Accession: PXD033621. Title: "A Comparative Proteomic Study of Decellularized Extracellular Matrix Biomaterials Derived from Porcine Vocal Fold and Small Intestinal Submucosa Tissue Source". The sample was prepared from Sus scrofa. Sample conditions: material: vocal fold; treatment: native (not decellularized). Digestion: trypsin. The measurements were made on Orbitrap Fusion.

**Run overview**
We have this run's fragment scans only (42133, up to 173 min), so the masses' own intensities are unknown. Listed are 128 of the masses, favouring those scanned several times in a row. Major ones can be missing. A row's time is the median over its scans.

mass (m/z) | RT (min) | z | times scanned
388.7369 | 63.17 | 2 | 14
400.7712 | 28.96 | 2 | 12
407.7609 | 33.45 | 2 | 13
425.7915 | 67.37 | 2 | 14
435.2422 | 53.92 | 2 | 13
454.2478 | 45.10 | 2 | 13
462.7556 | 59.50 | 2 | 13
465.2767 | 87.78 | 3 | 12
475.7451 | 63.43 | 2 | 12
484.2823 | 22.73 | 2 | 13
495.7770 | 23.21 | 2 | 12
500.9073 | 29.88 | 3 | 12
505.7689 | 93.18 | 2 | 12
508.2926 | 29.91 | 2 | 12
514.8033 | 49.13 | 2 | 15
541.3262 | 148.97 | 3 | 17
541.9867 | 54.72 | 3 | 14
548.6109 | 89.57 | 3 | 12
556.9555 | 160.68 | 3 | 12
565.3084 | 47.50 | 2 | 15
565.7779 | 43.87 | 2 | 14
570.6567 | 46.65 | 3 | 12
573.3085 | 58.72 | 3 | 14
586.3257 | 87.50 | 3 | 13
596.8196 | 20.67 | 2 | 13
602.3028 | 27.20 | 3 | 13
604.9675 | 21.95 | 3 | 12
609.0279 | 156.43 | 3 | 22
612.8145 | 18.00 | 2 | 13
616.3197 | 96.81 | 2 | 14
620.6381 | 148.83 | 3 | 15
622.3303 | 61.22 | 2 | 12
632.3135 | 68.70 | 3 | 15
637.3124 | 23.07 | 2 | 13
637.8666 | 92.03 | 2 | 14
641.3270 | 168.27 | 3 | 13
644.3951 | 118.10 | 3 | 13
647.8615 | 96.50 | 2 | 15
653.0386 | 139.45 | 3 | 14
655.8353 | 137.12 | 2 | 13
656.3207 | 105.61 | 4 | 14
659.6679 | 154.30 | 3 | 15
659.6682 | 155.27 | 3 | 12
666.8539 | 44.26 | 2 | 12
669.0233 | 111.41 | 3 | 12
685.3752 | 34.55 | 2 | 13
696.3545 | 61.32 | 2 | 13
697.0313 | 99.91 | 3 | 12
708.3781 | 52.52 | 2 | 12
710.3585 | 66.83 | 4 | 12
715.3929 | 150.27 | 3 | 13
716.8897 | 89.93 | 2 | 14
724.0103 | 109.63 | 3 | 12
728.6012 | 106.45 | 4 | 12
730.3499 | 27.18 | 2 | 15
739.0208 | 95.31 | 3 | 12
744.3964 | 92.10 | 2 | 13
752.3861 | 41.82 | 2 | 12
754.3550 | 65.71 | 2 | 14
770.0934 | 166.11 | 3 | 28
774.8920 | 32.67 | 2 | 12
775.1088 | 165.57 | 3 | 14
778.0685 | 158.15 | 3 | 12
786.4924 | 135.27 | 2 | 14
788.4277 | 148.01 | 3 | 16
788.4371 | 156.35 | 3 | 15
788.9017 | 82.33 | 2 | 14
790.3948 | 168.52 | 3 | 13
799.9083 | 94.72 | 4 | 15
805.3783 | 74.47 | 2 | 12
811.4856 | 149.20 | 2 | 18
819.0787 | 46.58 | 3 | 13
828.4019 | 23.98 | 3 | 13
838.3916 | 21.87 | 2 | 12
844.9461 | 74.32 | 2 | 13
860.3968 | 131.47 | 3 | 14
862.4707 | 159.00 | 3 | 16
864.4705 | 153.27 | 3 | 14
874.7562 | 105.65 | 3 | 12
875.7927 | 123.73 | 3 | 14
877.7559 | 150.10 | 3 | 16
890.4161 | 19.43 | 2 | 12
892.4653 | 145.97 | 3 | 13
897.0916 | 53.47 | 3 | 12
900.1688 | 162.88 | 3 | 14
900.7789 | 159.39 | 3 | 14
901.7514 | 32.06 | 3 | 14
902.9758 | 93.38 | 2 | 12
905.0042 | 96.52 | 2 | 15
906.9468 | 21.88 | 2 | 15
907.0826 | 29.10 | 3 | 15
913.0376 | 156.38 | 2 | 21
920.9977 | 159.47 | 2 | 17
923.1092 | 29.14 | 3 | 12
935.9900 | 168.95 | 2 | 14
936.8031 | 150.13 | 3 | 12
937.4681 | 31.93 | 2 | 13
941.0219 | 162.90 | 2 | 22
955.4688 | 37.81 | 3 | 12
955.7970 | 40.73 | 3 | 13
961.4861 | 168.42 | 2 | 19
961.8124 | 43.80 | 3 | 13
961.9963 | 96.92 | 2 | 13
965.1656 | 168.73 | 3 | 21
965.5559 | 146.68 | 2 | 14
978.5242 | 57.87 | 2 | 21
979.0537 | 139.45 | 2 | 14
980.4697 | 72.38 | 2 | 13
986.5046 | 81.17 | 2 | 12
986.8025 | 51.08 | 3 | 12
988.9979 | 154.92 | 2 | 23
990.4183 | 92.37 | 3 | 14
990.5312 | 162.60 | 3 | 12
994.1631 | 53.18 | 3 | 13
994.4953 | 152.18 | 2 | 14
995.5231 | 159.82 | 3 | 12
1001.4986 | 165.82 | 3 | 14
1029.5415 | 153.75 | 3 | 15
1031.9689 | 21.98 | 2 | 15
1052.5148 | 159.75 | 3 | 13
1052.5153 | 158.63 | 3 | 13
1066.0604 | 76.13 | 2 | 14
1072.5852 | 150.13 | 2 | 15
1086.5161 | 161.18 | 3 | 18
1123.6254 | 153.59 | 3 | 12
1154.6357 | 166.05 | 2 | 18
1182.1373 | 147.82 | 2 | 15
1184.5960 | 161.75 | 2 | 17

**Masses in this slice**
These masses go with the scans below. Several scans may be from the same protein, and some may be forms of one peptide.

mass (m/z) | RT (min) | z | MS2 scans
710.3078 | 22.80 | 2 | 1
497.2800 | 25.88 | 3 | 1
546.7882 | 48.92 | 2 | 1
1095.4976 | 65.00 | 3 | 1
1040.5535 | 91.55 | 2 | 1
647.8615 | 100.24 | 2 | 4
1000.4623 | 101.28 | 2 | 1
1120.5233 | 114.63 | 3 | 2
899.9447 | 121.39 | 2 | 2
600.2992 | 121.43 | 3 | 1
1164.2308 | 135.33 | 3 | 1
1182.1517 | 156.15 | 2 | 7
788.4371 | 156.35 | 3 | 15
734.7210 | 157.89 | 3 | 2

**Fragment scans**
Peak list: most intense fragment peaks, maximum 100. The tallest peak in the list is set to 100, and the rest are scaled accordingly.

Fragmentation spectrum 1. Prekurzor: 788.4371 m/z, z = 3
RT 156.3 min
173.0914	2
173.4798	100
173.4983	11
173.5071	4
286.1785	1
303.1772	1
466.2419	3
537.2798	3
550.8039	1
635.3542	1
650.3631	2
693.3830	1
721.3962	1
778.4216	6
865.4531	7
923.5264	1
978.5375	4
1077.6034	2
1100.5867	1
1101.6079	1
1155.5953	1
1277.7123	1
Ions assigned:
ion	m/z
y3 +AGR	303.1772
y4 +Y	466.2419
y5 +A	537.2798
y6 +L	650.3631
y7 +A	721.3962
y8 +G	778.4216
y9 +S	865.4531
y10 +L	978.5375
y11 +V	1077.6034
y13 +SL	1277.7123
y21^3	693.3830
b2 +TA	173.0914
b3 +L	286.1785
b10	923.5264
b12-H2O	1155.5953
Candidate sequences:
1) TALPAAEVGLYSLVLSGALAYAGR (99%)
Source protein: Hedgehog acyltransferase like (HHATL, A0A8D0W508)

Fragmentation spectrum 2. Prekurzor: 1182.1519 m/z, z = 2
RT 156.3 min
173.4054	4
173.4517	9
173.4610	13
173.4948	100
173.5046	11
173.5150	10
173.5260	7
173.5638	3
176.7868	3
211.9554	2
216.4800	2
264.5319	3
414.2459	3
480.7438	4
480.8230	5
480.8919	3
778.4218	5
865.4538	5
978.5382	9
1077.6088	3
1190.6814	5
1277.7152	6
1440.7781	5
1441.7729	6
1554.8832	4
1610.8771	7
The same neutral mass as scan 1, at another charge and at about the same time. The peaks in common include scan 1's y8, y9, y10, y11 and y13.
Ions assigned:
ion	m/z
y8	778.4218
y9 +S	865.4538
y10 +L	978.5382
y11 +V	1077.6088
y12 +L	1190.6814
y13 +S	1277.7152
y14 +Y	1440.7781
y16 +GL	1610.8771
y14 iso1	1441.7729
Candidate sequences:
1) TALPAAEVGLYSLVLSGALAYAGR (90%)
Source protein: Hedgehog acyltransferase like (HHATL, A0A8D0W508)

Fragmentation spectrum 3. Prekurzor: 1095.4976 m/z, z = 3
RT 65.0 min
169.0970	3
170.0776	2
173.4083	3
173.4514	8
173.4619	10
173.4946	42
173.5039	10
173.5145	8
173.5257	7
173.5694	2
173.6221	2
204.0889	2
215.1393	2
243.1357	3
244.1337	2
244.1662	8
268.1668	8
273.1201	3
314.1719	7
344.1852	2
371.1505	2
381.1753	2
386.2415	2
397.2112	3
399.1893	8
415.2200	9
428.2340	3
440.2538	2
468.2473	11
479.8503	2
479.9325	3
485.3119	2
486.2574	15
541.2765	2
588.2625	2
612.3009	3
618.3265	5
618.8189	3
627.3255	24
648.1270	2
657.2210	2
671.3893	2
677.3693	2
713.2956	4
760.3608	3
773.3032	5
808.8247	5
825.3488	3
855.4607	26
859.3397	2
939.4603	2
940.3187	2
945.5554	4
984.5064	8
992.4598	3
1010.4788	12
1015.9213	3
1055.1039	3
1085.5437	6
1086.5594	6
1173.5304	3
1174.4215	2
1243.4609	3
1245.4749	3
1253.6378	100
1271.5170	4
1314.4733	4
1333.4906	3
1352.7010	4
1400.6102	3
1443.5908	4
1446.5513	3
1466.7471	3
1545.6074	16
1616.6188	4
Ions assigned:
ion	m/z
y2 +PK	244.1662
y4 +AA	386.2415
y5 +V	485.3119
y9	855.4607
y9^2	428.2340
y10 +E	984.5064
y11 +T	1085.5437
y13 +PA	1253.6378
y13^2	627.3255
y14 +V	1352.7010
y15 +N	1466.7471
b4	415.2200
b5 +A	486.2574
b8 +PDC[Carboxymethyl]	859.3397
b12	1271.5170
b14 +TA	1443.5908
y13-H2O^2	618.3265
y13-NH3^2	618.8189
b3-H2O	268.1668
b4-H2O	397.2112
b5-H2O	468.2473
internal AP	169.0970
internal TL	215.1393
internal LE	243.1357
internal SAN	273.1201
internal LEA	314.1719
internal TLE	344.1852
internal PATE	399.1893
internal PDC[Carboxymethyl]GPE	657.2210
Candidate sequences:
1) ATLEAPDC[Carboxymethyl]GPEETASESANVPATEPSGEVAAPK via the M+1 peak (90%)
Source protein: Myosin-binding protein H (A0A8D1W4V3)

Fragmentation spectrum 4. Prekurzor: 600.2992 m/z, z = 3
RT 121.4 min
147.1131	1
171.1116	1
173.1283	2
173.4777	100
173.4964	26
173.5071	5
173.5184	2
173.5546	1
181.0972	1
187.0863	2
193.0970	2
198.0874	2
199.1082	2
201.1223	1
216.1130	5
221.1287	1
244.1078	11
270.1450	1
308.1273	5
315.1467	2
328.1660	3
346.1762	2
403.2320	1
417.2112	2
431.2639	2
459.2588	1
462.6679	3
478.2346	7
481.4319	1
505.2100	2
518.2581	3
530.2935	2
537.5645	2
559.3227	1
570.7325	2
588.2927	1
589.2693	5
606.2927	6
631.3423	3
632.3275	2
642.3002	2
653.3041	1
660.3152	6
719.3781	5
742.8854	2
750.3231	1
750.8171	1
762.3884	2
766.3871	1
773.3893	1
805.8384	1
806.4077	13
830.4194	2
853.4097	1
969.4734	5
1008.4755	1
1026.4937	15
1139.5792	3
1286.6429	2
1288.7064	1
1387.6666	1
Ions assigned:
ion	m/z
y1 +K	147.1131
y2 +C[Carboxymethyl]	308.1273
y4 +GL	478.2346
y5 +Q	606.2927
y6 +L	719.3781
y7 +S	806.4077
y8 +Y	969.4734
y9 +G	1026.4937
y10 +I	1139.5792
y11 +F	1286.6429
y13^2 +PT	742.8854
b2 +GW	244.1078
b3 +A	315.1467
b6 +PTF	660.3152
b8 +IG	830.4194
y5-NH3	589.2693
y9-H2O	1008.4755
b6-H2O	642.3002
a2	216.1130
internal APT	270.1450
internal PTF-H2O	328.1660
internal PTF	346.1762
internal APTF	417.2112
internal PTFI	459.2588
Candidate sequences:
1) GWAPTFIGYSLQGLC[Carboxymethyl]K (99%)
Source protein: Solute carrier family 25 member 3 (SLC25A3, A0A287BGP7)

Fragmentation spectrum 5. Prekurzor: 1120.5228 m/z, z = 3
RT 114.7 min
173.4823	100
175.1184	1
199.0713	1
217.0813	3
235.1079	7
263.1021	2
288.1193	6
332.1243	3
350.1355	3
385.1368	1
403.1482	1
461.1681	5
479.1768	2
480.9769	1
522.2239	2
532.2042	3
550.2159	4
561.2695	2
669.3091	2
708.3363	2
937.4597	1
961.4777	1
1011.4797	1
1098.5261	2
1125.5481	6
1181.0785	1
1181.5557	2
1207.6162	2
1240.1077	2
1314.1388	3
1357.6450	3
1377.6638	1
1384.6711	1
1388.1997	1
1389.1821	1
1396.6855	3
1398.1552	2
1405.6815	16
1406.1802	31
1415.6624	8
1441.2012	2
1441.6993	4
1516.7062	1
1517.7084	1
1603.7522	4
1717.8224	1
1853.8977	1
Ions assigned:
ion	m/z
y1 +R	175.1184
y4 +C[Carboxymethyl]SV	522.2239
y5 +F	669.3091
y8 +TQL	1011.4797
y9 +S	1098.5261
y12 +PGY	1415.6624
y12^2	708.3363
y13 +T	1516.7062
y14 +S	1603.7522
y16 +HI	1853.8977
y20^2	1125.5481
y22^2 +TQ	1240.1077
y25^2 +PSF	1405.6815
y26^2 +A	1441.2012
b2 +DF	263.1021
b3 +S	350.1355
b4 +E	479.1768
b5 +A	550.2159
y21-NH3^2	1181.0785
y25-H2O^2	1396.6855
b3-H2O	332.1243
b4-H2O	461.1681
b5-H2O	532.2042
a2	235.1079
internal SEA	288.1193
internal PSFTQ	561.2695
y25^2 iso1	1406.1802
y26^2 iso1	1441.6993
y13 iso1	1517.7084
Candidate sequences:
1) DFSEAPSFTQPLADHISTPGYSTQLFC[Carboxymethyl]SVR (99%)
Source protein: Myosin-binding protein H (A0A8D1W4V3)

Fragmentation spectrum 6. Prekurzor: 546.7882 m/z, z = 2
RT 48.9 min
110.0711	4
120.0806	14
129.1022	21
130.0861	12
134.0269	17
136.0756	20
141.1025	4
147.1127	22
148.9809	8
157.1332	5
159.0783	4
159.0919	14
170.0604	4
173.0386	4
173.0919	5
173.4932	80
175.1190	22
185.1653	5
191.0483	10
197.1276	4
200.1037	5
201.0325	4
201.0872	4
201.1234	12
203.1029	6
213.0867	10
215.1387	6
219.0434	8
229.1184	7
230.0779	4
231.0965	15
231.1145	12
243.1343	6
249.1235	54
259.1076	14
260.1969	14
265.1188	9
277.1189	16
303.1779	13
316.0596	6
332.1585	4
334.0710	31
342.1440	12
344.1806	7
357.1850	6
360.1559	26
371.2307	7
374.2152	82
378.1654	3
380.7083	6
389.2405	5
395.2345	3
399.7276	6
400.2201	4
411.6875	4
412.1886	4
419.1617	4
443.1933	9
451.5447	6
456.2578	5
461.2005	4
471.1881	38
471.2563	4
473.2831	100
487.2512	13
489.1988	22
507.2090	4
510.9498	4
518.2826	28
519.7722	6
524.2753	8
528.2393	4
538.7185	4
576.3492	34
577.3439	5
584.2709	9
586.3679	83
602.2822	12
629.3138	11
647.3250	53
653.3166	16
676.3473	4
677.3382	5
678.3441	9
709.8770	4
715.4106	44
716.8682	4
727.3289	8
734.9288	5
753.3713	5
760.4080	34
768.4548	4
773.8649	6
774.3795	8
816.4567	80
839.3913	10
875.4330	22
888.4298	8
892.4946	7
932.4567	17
Ions assigned:
ion	m/z
y1 +R	175.1190
y2 +Q	303.1779
y3 +A	374.2152
y4 +V	473.2831
y5 +L	586.3679
y6 +E	715.4106
y7 +T	816.4567
b2 +EF	277.1189
b3 +T	378.1654
b4 +E	507.2090
y3-NH3	357.1850
y4-NH3	456.2578
y7-H2O^2	399.7276
y7-NH3^2	400.2201
b2-H2O	259.1076
b3-H2O	360.1559
b4-H2O	489.1988
b5-H2O	602.2822
a2	249.1235
internal AQ	200.1037
internal TE-CO	203.1029
internal TE-H2O	213.0867
internal EL-CO	215.1387
internal TE	231.0965
internal EL	243.1343
internal TEL	344.1806
F immonium	120.0806
Candidate sequences:
1) EFTELVAQR (99%)
Source protein: Hedgehog acyltransferase like (HHATL, A0A8D0W508)
Looks chimeric with: C[Carboxymethyl]GDLEEELK (2+), giving y1 147.1127, b2 219.0434, y2 260.1969, b3 334.0710, y3 389.2405, y4 518.2826, y5 647.3250, y6 760.4080, y7 875.4330, y8 932.4567

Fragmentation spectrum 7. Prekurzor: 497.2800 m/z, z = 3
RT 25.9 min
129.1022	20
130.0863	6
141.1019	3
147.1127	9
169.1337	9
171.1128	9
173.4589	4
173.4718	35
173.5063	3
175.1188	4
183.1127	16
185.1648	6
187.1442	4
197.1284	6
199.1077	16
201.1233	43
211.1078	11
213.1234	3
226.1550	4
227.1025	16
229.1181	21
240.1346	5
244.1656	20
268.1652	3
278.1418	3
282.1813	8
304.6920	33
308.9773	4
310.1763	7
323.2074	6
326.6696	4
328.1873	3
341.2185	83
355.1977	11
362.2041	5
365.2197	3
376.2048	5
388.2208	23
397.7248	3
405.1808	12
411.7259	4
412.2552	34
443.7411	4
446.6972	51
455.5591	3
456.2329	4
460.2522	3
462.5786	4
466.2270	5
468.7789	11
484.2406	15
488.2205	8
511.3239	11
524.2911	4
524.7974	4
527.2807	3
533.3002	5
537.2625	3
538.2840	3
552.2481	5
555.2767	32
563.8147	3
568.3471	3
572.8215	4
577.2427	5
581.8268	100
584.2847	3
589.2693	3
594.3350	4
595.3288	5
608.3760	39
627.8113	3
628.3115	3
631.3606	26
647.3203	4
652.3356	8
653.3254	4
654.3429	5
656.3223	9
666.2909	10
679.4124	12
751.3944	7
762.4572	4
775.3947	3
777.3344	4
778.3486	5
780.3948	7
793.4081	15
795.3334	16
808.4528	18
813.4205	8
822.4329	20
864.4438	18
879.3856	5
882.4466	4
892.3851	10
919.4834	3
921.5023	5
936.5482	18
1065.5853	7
Ions assigned:
ion	m/z
y1 +K	147.1127
y2 +P	244.1656
y3 +P	341.2185
y3^2	171.1128
y6 +GLP	608.3760
y6^2	304.6920
y7 +A	679.4124
y8^2 +D	397.7248
y1-H2O	129.1022
y1-NH3	130.0863
y2-H2O	226.1550
y3-H2O	323.2074
b5-H2O^2	282.1813
b7-H2O	793.4081
b8-H2O	864.4438
internal GLP	268.1652
internal PEK	355.1977
internal GLPP	365.2197
Candidate sequences:
1) LLPEKDDAGLPPPK (90%)
Source protein: Exostosin-like 3 (A0A480X1I8)
Looks chimeric with: TPENFPC[Carboxymethyl]K (2+), giving b2 199.1077, y3 405.1808, y4 552.2481, y5 666.2909, y6 795.3334, y7 892.3851

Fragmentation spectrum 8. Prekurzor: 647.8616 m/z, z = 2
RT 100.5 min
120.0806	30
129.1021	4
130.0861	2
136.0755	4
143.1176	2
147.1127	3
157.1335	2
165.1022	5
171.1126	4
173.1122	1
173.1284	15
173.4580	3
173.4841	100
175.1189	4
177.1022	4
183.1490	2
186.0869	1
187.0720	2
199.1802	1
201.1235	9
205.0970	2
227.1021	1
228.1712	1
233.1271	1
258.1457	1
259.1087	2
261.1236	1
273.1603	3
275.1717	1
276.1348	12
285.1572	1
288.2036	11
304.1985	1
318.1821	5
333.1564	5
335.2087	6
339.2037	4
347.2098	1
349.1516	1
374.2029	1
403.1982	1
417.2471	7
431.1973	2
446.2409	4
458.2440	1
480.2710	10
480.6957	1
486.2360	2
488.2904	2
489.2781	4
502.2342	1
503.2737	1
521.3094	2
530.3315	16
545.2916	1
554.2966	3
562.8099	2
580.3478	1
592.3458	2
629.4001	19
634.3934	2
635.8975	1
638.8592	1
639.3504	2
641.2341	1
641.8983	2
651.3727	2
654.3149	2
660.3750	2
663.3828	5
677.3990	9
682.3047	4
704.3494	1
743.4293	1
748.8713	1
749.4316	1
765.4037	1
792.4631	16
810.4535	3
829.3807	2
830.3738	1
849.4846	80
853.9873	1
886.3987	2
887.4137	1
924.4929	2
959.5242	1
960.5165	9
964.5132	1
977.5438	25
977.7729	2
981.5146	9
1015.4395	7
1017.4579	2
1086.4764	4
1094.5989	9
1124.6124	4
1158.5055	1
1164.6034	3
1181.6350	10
Ions assigned:
ion	m/z
y1 +R	175.1189
y2 +L	288.2036
y3 +E	417.2471
y4 +L	530.3315
y5 +V	629.4001
y6 +Y	792.4631
y7 +G	849.4846
y8 +Q	977.5438
y8^2	489.2781
y9 +F	1124.6124
y9^2	562.8099
y10 +G	1181.6350
b2 +LG	171.1126
b3 +F	318.1821
b4 +Q	446.2409
y8-H2O	959.5242
y8-NH3	960.5165
y8-H2O^2	480.2710
y9-NH3^2	554.2966
y10-NH3	1164.6034
b5-NH3	486.2360
a2	143.1176
parent-H2O^2	638.8592
parent-NH3^2	639.3504
internal GF-CO	177.1022
internal QG	186.0869
internal GF	205.0970
internal FQ	276.1348
internal GFQ	333.1564
internal QGY	349.1516
F immonium	120.0806
Y immonium	136.0755
Candidate sequences:
1) LGFQGYVLELR (99%)
Source protein: Myosin-binding protein H (A0A8D1W4V3)
Looks chimeric with: TVLGNFAAFVQK (2+), giving y1 147.1127, b2 201.1235, y2 275.1717, y4 521.3094, y5 592.3458, y6 663.3828, y7 810.4535, y8 924.4929, y9 981.5146, y10 1094.5989

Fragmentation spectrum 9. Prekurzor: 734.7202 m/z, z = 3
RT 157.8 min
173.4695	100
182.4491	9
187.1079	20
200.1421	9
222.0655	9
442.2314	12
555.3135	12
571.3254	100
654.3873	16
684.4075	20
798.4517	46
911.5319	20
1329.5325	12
Ions assigned:
ion	m/z
y5	571.3254
y6 +L	684.4075
y7 +N	798.4517
y8 +L	911.5319
b4	442.2314
b5 +L	555.3135
b6 +V	654.3873
a2	187.1079
Candidate sequences:
1) DVLNLVYLC[Carboxymethyl]EALNLPEVAR (90%)
Source protein: UDP-glucose 6-dehydrogenase (UGDH, I3LIM2)

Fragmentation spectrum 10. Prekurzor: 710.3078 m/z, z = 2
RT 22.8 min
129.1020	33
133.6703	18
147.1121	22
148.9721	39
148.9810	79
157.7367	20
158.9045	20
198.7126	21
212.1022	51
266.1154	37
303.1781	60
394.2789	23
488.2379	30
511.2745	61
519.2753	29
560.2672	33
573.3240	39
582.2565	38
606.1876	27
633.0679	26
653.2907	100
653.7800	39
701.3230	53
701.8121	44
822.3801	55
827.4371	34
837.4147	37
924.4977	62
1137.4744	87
Ions assigned:
ion	m/z
y1 +K	147.1121
y5	573.3240
y10	1137.4744
y12^2 +PA	653.2907
b2 +NP	212.1022
y1-H2O	129.1020
b3-NH3	266.1154
Candidate sequences:
1) NPASNDSC[Carboxymethyl]PSLEK (90%)
Source protein: Junctophilin (JPH1, A0A8D1FWG6)

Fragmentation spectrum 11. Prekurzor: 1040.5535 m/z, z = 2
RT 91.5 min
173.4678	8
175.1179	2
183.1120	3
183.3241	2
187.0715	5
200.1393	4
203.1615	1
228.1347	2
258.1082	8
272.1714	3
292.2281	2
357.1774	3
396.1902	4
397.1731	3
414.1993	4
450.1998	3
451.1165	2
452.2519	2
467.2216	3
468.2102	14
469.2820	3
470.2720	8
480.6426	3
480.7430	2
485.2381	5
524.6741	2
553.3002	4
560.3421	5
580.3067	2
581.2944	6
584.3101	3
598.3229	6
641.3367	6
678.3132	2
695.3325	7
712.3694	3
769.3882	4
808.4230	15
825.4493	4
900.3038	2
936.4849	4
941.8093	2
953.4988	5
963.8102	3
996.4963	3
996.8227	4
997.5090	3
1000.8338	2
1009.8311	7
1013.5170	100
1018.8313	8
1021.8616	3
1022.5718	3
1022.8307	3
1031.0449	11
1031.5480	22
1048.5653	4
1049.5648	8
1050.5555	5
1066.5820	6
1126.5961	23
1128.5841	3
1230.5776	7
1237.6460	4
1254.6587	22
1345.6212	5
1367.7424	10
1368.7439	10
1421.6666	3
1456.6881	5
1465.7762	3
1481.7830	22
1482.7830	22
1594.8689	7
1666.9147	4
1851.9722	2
Ions assigned:
ion	m/z
y1 +R	175.1179
y2 +P	272.1714
y4 +PT	470.2720
y5 +N	584.3101
y6 +G	641.3367
y7 +Q	769.3882
y9 +PF	1013.5170
y10 +I	1126.5961
y11 +Q	1254.6587
y12 +L	1367.7424
y13 +N	1481.7830
y14 +I	1594.8689
y17 +GEA	1851.9722
b2 +QV	228.1347
b4 +GE	414.1993
b5 +A	485.2381
b6 +I	598.3229
b7 +N	712.3694
b8 +L	825.4493
b9 +Q	953.4988
b10 +I	1066.5820
y9-NH3	996.4963
y11-NH3	1237.6460
b4-H2O	396.1902
b4-NH3	397.1731
b5-H2O	467.2216
b5-NH3	468.2102
b6-H2O	580.3067
b6-NH3	581.2944
b7-NH3	695.3325
b8-NH3	808.4230
b9-NH3	936.4849
b10-H2O	1048.5653
b10-NH3	1049.5648
a2	200.1393
parent-H2O^2	1031.0449
parent-NH3^2	1031.5480
internal GE	187.0715
internal GEA	258.1082
internal VGEA	357.1774
y12 iso1	1368.7439
y13 iso1	1482.7830
Candidate sequences:
1) QVGEAINLQIPFQGNPTPR via the M+1 peak (99%)
Source protein: Myosin-binding protein H (A0A8D1W4V3)

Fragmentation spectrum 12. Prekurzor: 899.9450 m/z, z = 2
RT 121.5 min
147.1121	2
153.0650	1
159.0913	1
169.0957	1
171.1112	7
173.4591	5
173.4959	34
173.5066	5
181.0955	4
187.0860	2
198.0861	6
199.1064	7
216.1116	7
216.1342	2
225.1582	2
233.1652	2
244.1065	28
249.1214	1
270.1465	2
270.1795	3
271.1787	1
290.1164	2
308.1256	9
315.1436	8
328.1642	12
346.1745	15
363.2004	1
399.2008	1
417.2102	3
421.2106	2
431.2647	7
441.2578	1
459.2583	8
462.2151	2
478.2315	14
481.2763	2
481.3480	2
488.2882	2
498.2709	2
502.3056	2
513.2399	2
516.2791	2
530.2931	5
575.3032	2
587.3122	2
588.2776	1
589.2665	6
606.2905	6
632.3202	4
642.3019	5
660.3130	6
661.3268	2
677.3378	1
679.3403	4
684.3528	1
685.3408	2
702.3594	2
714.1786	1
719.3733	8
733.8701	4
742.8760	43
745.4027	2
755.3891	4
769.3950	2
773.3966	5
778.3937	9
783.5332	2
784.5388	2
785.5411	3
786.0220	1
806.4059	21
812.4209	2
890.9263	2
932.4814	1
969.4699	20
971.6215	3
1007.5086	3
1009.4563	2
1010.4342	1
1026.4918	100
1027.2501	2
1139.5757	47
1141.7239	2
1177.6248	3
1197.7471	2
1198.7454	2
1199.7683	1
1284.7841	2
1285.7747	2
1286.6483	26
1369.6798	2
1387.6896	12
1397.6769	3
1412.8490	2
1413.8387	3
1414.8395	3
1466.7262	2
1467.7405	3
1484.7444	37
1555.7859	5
Same neutral mass as scan 4, at another charge and at about the same time. Recurring here: that scan's y5, y6, y7, y8, y9, y10, y11 and y13^2.
Ions assigned:
ion	m/z
y1 +K	147.1121
y2 +C[Carboxymethyl]	308.1256
y3 +L	421.2106
y4 +G	478.2315
y5 +Q	606.2905
y6 +L	719.3733
y7 +S	806.4059
y8 +Y	969.4699
y9 +G	1026.4918
y10 +I	1139.5757
y11 +F	1286.6483
y12 +T	1387.6896
y13 +P	1484.7444
y13^2	742.8760
y14 +A	1555.7859
y14^2	778.3937
b2 +GW	244.1065
b3 +A	315.1436
b5 +PT	513.2399
b6 +F	660.3130
b7 +I	773.3966
y2-H2O	290.1164
y5-NH3	589.2665
y9-NH3	1009.4563
y12-H2O	1369.6798
y12-H2O^2	685.3408
y13-H2O	1466.7262
y13-H2O^2	733.8701
y14-H2O^2	769.3950
b6-H2O	642.3019
b7-H2O	755.3891
a2	216.1116
a6	632.3202
a7	745.4027
internal AP	169.0957
internal IG	171.1112
internal PT-H2O	181.0955
internal PT	199.1064
internal TF	249.1214
internal APT	270.1465
internal PTF-H2O	328.1642
internal PTF	346.1745
internal APTF	417.2102
internal PTFI	459.2583
internal PTFIG	516.2791
internal PTFIGY	679.3403
W immonium	159.0913
y13-H2O iso1	1467.7405
Candidate sequences:
1) GWAPTFIGYSLQGLC[Carboxymethyl]K (99%)
Source protein: Solute carrier family 25 member 3 (SLC25A3, A0A287BGP7)

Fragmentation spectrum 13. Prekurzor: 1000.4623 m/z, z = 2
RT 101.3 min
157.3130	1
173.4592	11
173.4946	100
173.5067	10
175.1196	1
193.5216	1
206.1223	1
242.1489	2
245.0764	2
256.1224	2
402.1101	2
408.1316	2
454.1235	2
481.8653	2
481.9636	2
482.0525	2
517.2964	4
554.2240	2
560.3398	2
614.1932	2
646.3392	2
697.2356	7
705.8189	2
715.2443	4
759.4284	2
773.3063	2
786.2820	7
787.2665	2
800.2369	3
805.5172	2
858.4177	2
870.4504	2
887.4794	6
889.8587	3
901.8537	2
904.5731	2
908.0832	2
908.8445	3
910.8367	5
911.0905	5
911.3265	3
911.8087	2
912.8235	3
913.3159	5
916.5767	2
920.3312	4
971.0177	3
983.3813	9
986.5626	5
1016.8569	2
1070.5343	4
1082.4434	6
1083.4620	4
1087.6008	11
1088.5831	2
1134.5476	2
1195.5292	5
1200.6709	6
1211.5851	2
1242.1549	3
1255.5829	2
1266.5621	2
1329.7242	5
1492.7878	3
Ions assigned:
ion	m/z
y5	517.2964
y6 +E	646.3392
y7 +L	759.4284
y8 +Q	887.4794
y9 +V	986.5626
y10 +T	1087.6008
y11 +L	1200.6709
y12 +E	1329.7242
y13 +Y	1492.7878
b7	800.2369
b8 +L	913.3159
y8-NH3	870.4504
Candidate sequences:
1) SDSGC[Carboxymethyl]YELTVQLEGLEAK (99%)
Source protein: Myosin-binding protein H (A0A8D1W4V3)

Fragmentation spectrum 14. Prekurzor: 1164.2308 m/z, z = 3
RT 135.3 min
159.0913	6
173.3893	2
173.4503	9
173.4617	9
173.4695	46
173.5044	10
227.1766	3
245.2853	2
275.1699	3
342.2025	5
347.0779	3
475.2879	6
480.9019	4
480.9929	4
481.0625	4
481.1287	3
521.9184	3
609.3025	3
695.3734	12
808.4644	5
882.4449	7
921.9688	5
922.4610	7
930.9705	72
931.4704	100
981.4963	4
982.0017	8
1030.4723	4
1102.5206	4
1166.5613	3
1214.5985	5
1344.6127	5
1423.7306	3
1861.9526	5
Ions assigned:
ion	m/z
y2 +QK	275.1699
y4 +TV	475.2879
y6 +GY	695.3734
y7 +L	808.4644
y13	1423.7306
y16^2 +PQD	882.4449
y17^2 +P	930.9705
y18^2 +T	981.4963
b2 +LL	227.1766
b3 +D	342.2025
b9	1030.4723
b11 +AL	1214.5985
y17-H2O^2	921.9688
y17-NH3^2	922.4610
W immonium	159.0913
y17^2 iso1	931.4704
y18^2 iso1	982.0017
Candidate sequences:
1) LLDVWGC[Carboxymethyl]NAALEWTPPQDTGNTELLGYTVQK (90%)
Source protein: Myosin-binding protein H (A0A8D1W4V3)

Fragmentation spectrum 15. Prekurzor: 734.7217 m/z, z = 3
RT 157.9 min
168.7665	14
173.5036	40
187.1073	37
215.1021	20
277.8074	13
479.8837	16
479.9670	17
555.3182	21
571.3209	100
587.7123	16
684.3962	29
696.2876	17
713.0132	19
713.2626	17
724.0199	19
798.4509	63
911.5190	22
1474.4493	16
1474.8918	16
Same precursor as scan 9 and at about the same time. Recurring here: that scan's b5, y5, y6, y7 and y8.
Ions assigned:
ion	m/z
y5	571.3209
y6 +L	684.3962
y7 +N	798.4509
y8 +L	911.5190
b2 +DV	215.1021
b5 +LNL	555.3182
a2	187.1073
Candidate sequences:
1) DVLNLVYLC[Carboxymethyl]EALNLPEVAR (90%)
Source protein: UDP-glucose 6-dehydrogenase (UGDH, I3LIM2)

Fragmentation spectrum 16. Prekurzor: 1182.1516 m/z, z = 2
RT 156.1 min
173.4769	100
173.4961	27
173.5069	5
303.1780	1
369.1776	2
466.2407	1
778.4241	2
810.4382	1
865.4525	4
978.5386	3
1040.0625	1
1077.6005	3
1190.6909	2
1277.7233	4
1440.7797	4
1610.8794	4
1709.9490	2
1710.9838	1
Same precursor as scan 2 and at about the same time. Recurring here: that scan's y8, y9, y10, y11, y12, y13, y14 and y16.
Ions assigned:
ion	m/z
y3 +AGR	303.1780
y4 +Y	466.2407
y8	778.4241
y9 +S	865.4525
y10 +L	978.5386
y11 +V	1077.6005
y12 +L	1190.6909
y13 +S	1277.7233
y14 +Y	1440.7797
y16 +GL	1610.8794
y17 +V	1709.9490
b9	810.4382
Candidate sequences:
1) TALPAAEVGLYSLVLSGALAYAGR (99%)
Source protein: Hedgehog acyltransferase like (HHATL, A0A8D0W508)

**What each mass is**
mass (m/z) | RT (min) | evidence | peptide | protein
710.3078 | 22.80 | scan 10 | NPASNDSC[Carboxymethyl]PSLEK | JPH1
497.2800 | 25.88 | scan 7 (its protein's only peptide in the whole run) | LLPEKDDAGLPPPK | Exostosin-like 3 (A0A480X1I8) (rests on one peptide)
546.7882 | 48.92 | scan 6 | EFTELVAQR | HHATL
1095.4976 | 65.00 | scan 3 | ATLEAPDC[Carboxymethyl]GPEETASESANVPATEPSGEVAAPK via the M+1 peak | Myosin-binding protein H (A0A8D1W4V3)
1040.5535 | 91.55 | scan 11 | QVGEAINLQIPFQGNPTPR via the M+1 peak | Myosin-binding protein H (A0A8D1W4V3)
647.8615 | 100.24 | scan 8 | LGFQGYVLELR | Myosin-binding protein H (A0A8D1W4V3)
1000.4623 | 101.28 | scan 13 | SDSGC[Carboxymethyl]YELTVQLEGLEAK | Myosin-binding protein H (A0A8D1W4V3)
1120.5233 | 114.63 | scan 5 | DFSEAPSFTQPLADHISTPGYSTQLFC[Carboxymethyl]SVR | Myosin-binding protein H (A0A8D1W4V3)
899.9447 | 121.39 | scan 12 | GWAPTFIGYSLQGLC[Carboxymethyl]K | SLC25A3
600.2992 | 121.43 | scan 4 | GWAPTFIGYSLQGLC[Carboxymethyl]K | SLC25A3
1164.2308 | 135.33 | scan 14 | LLDVWGC[Carboxymethyl]NAALEWTPPQDTGNTELLGYTVQK | Myosin-binding protein H (A0A8D1W4V3)
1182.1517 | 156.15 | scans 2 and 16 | TALPAAEVGLYSLVLSGALAYAGR | HHATL
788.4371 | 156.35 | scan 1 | TALPAAEVGLYSLVLSGALAYAGR | HHATL
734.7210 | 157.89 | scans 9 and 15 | DVLNLVYLC[Carboxymethyl]EALNLPEVAR | UGDH

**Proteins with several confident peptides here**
- Scans 1, 2, 6 and 16: 2 peptides of Hedgehog acyltransferase like (HHATL, A0A8D0W508). These scans cover residues 41-64 and 487-495 of its 540 residues.
- Scans 3, 5, 8, 11, 13 and 14: 6 peptides of Myosin-binding protein H (A0A8D1W4V3). These scans cover residues 37-69, 134-144, 221-239, 273-290, 309-339 and 411-440 of its 515 residues.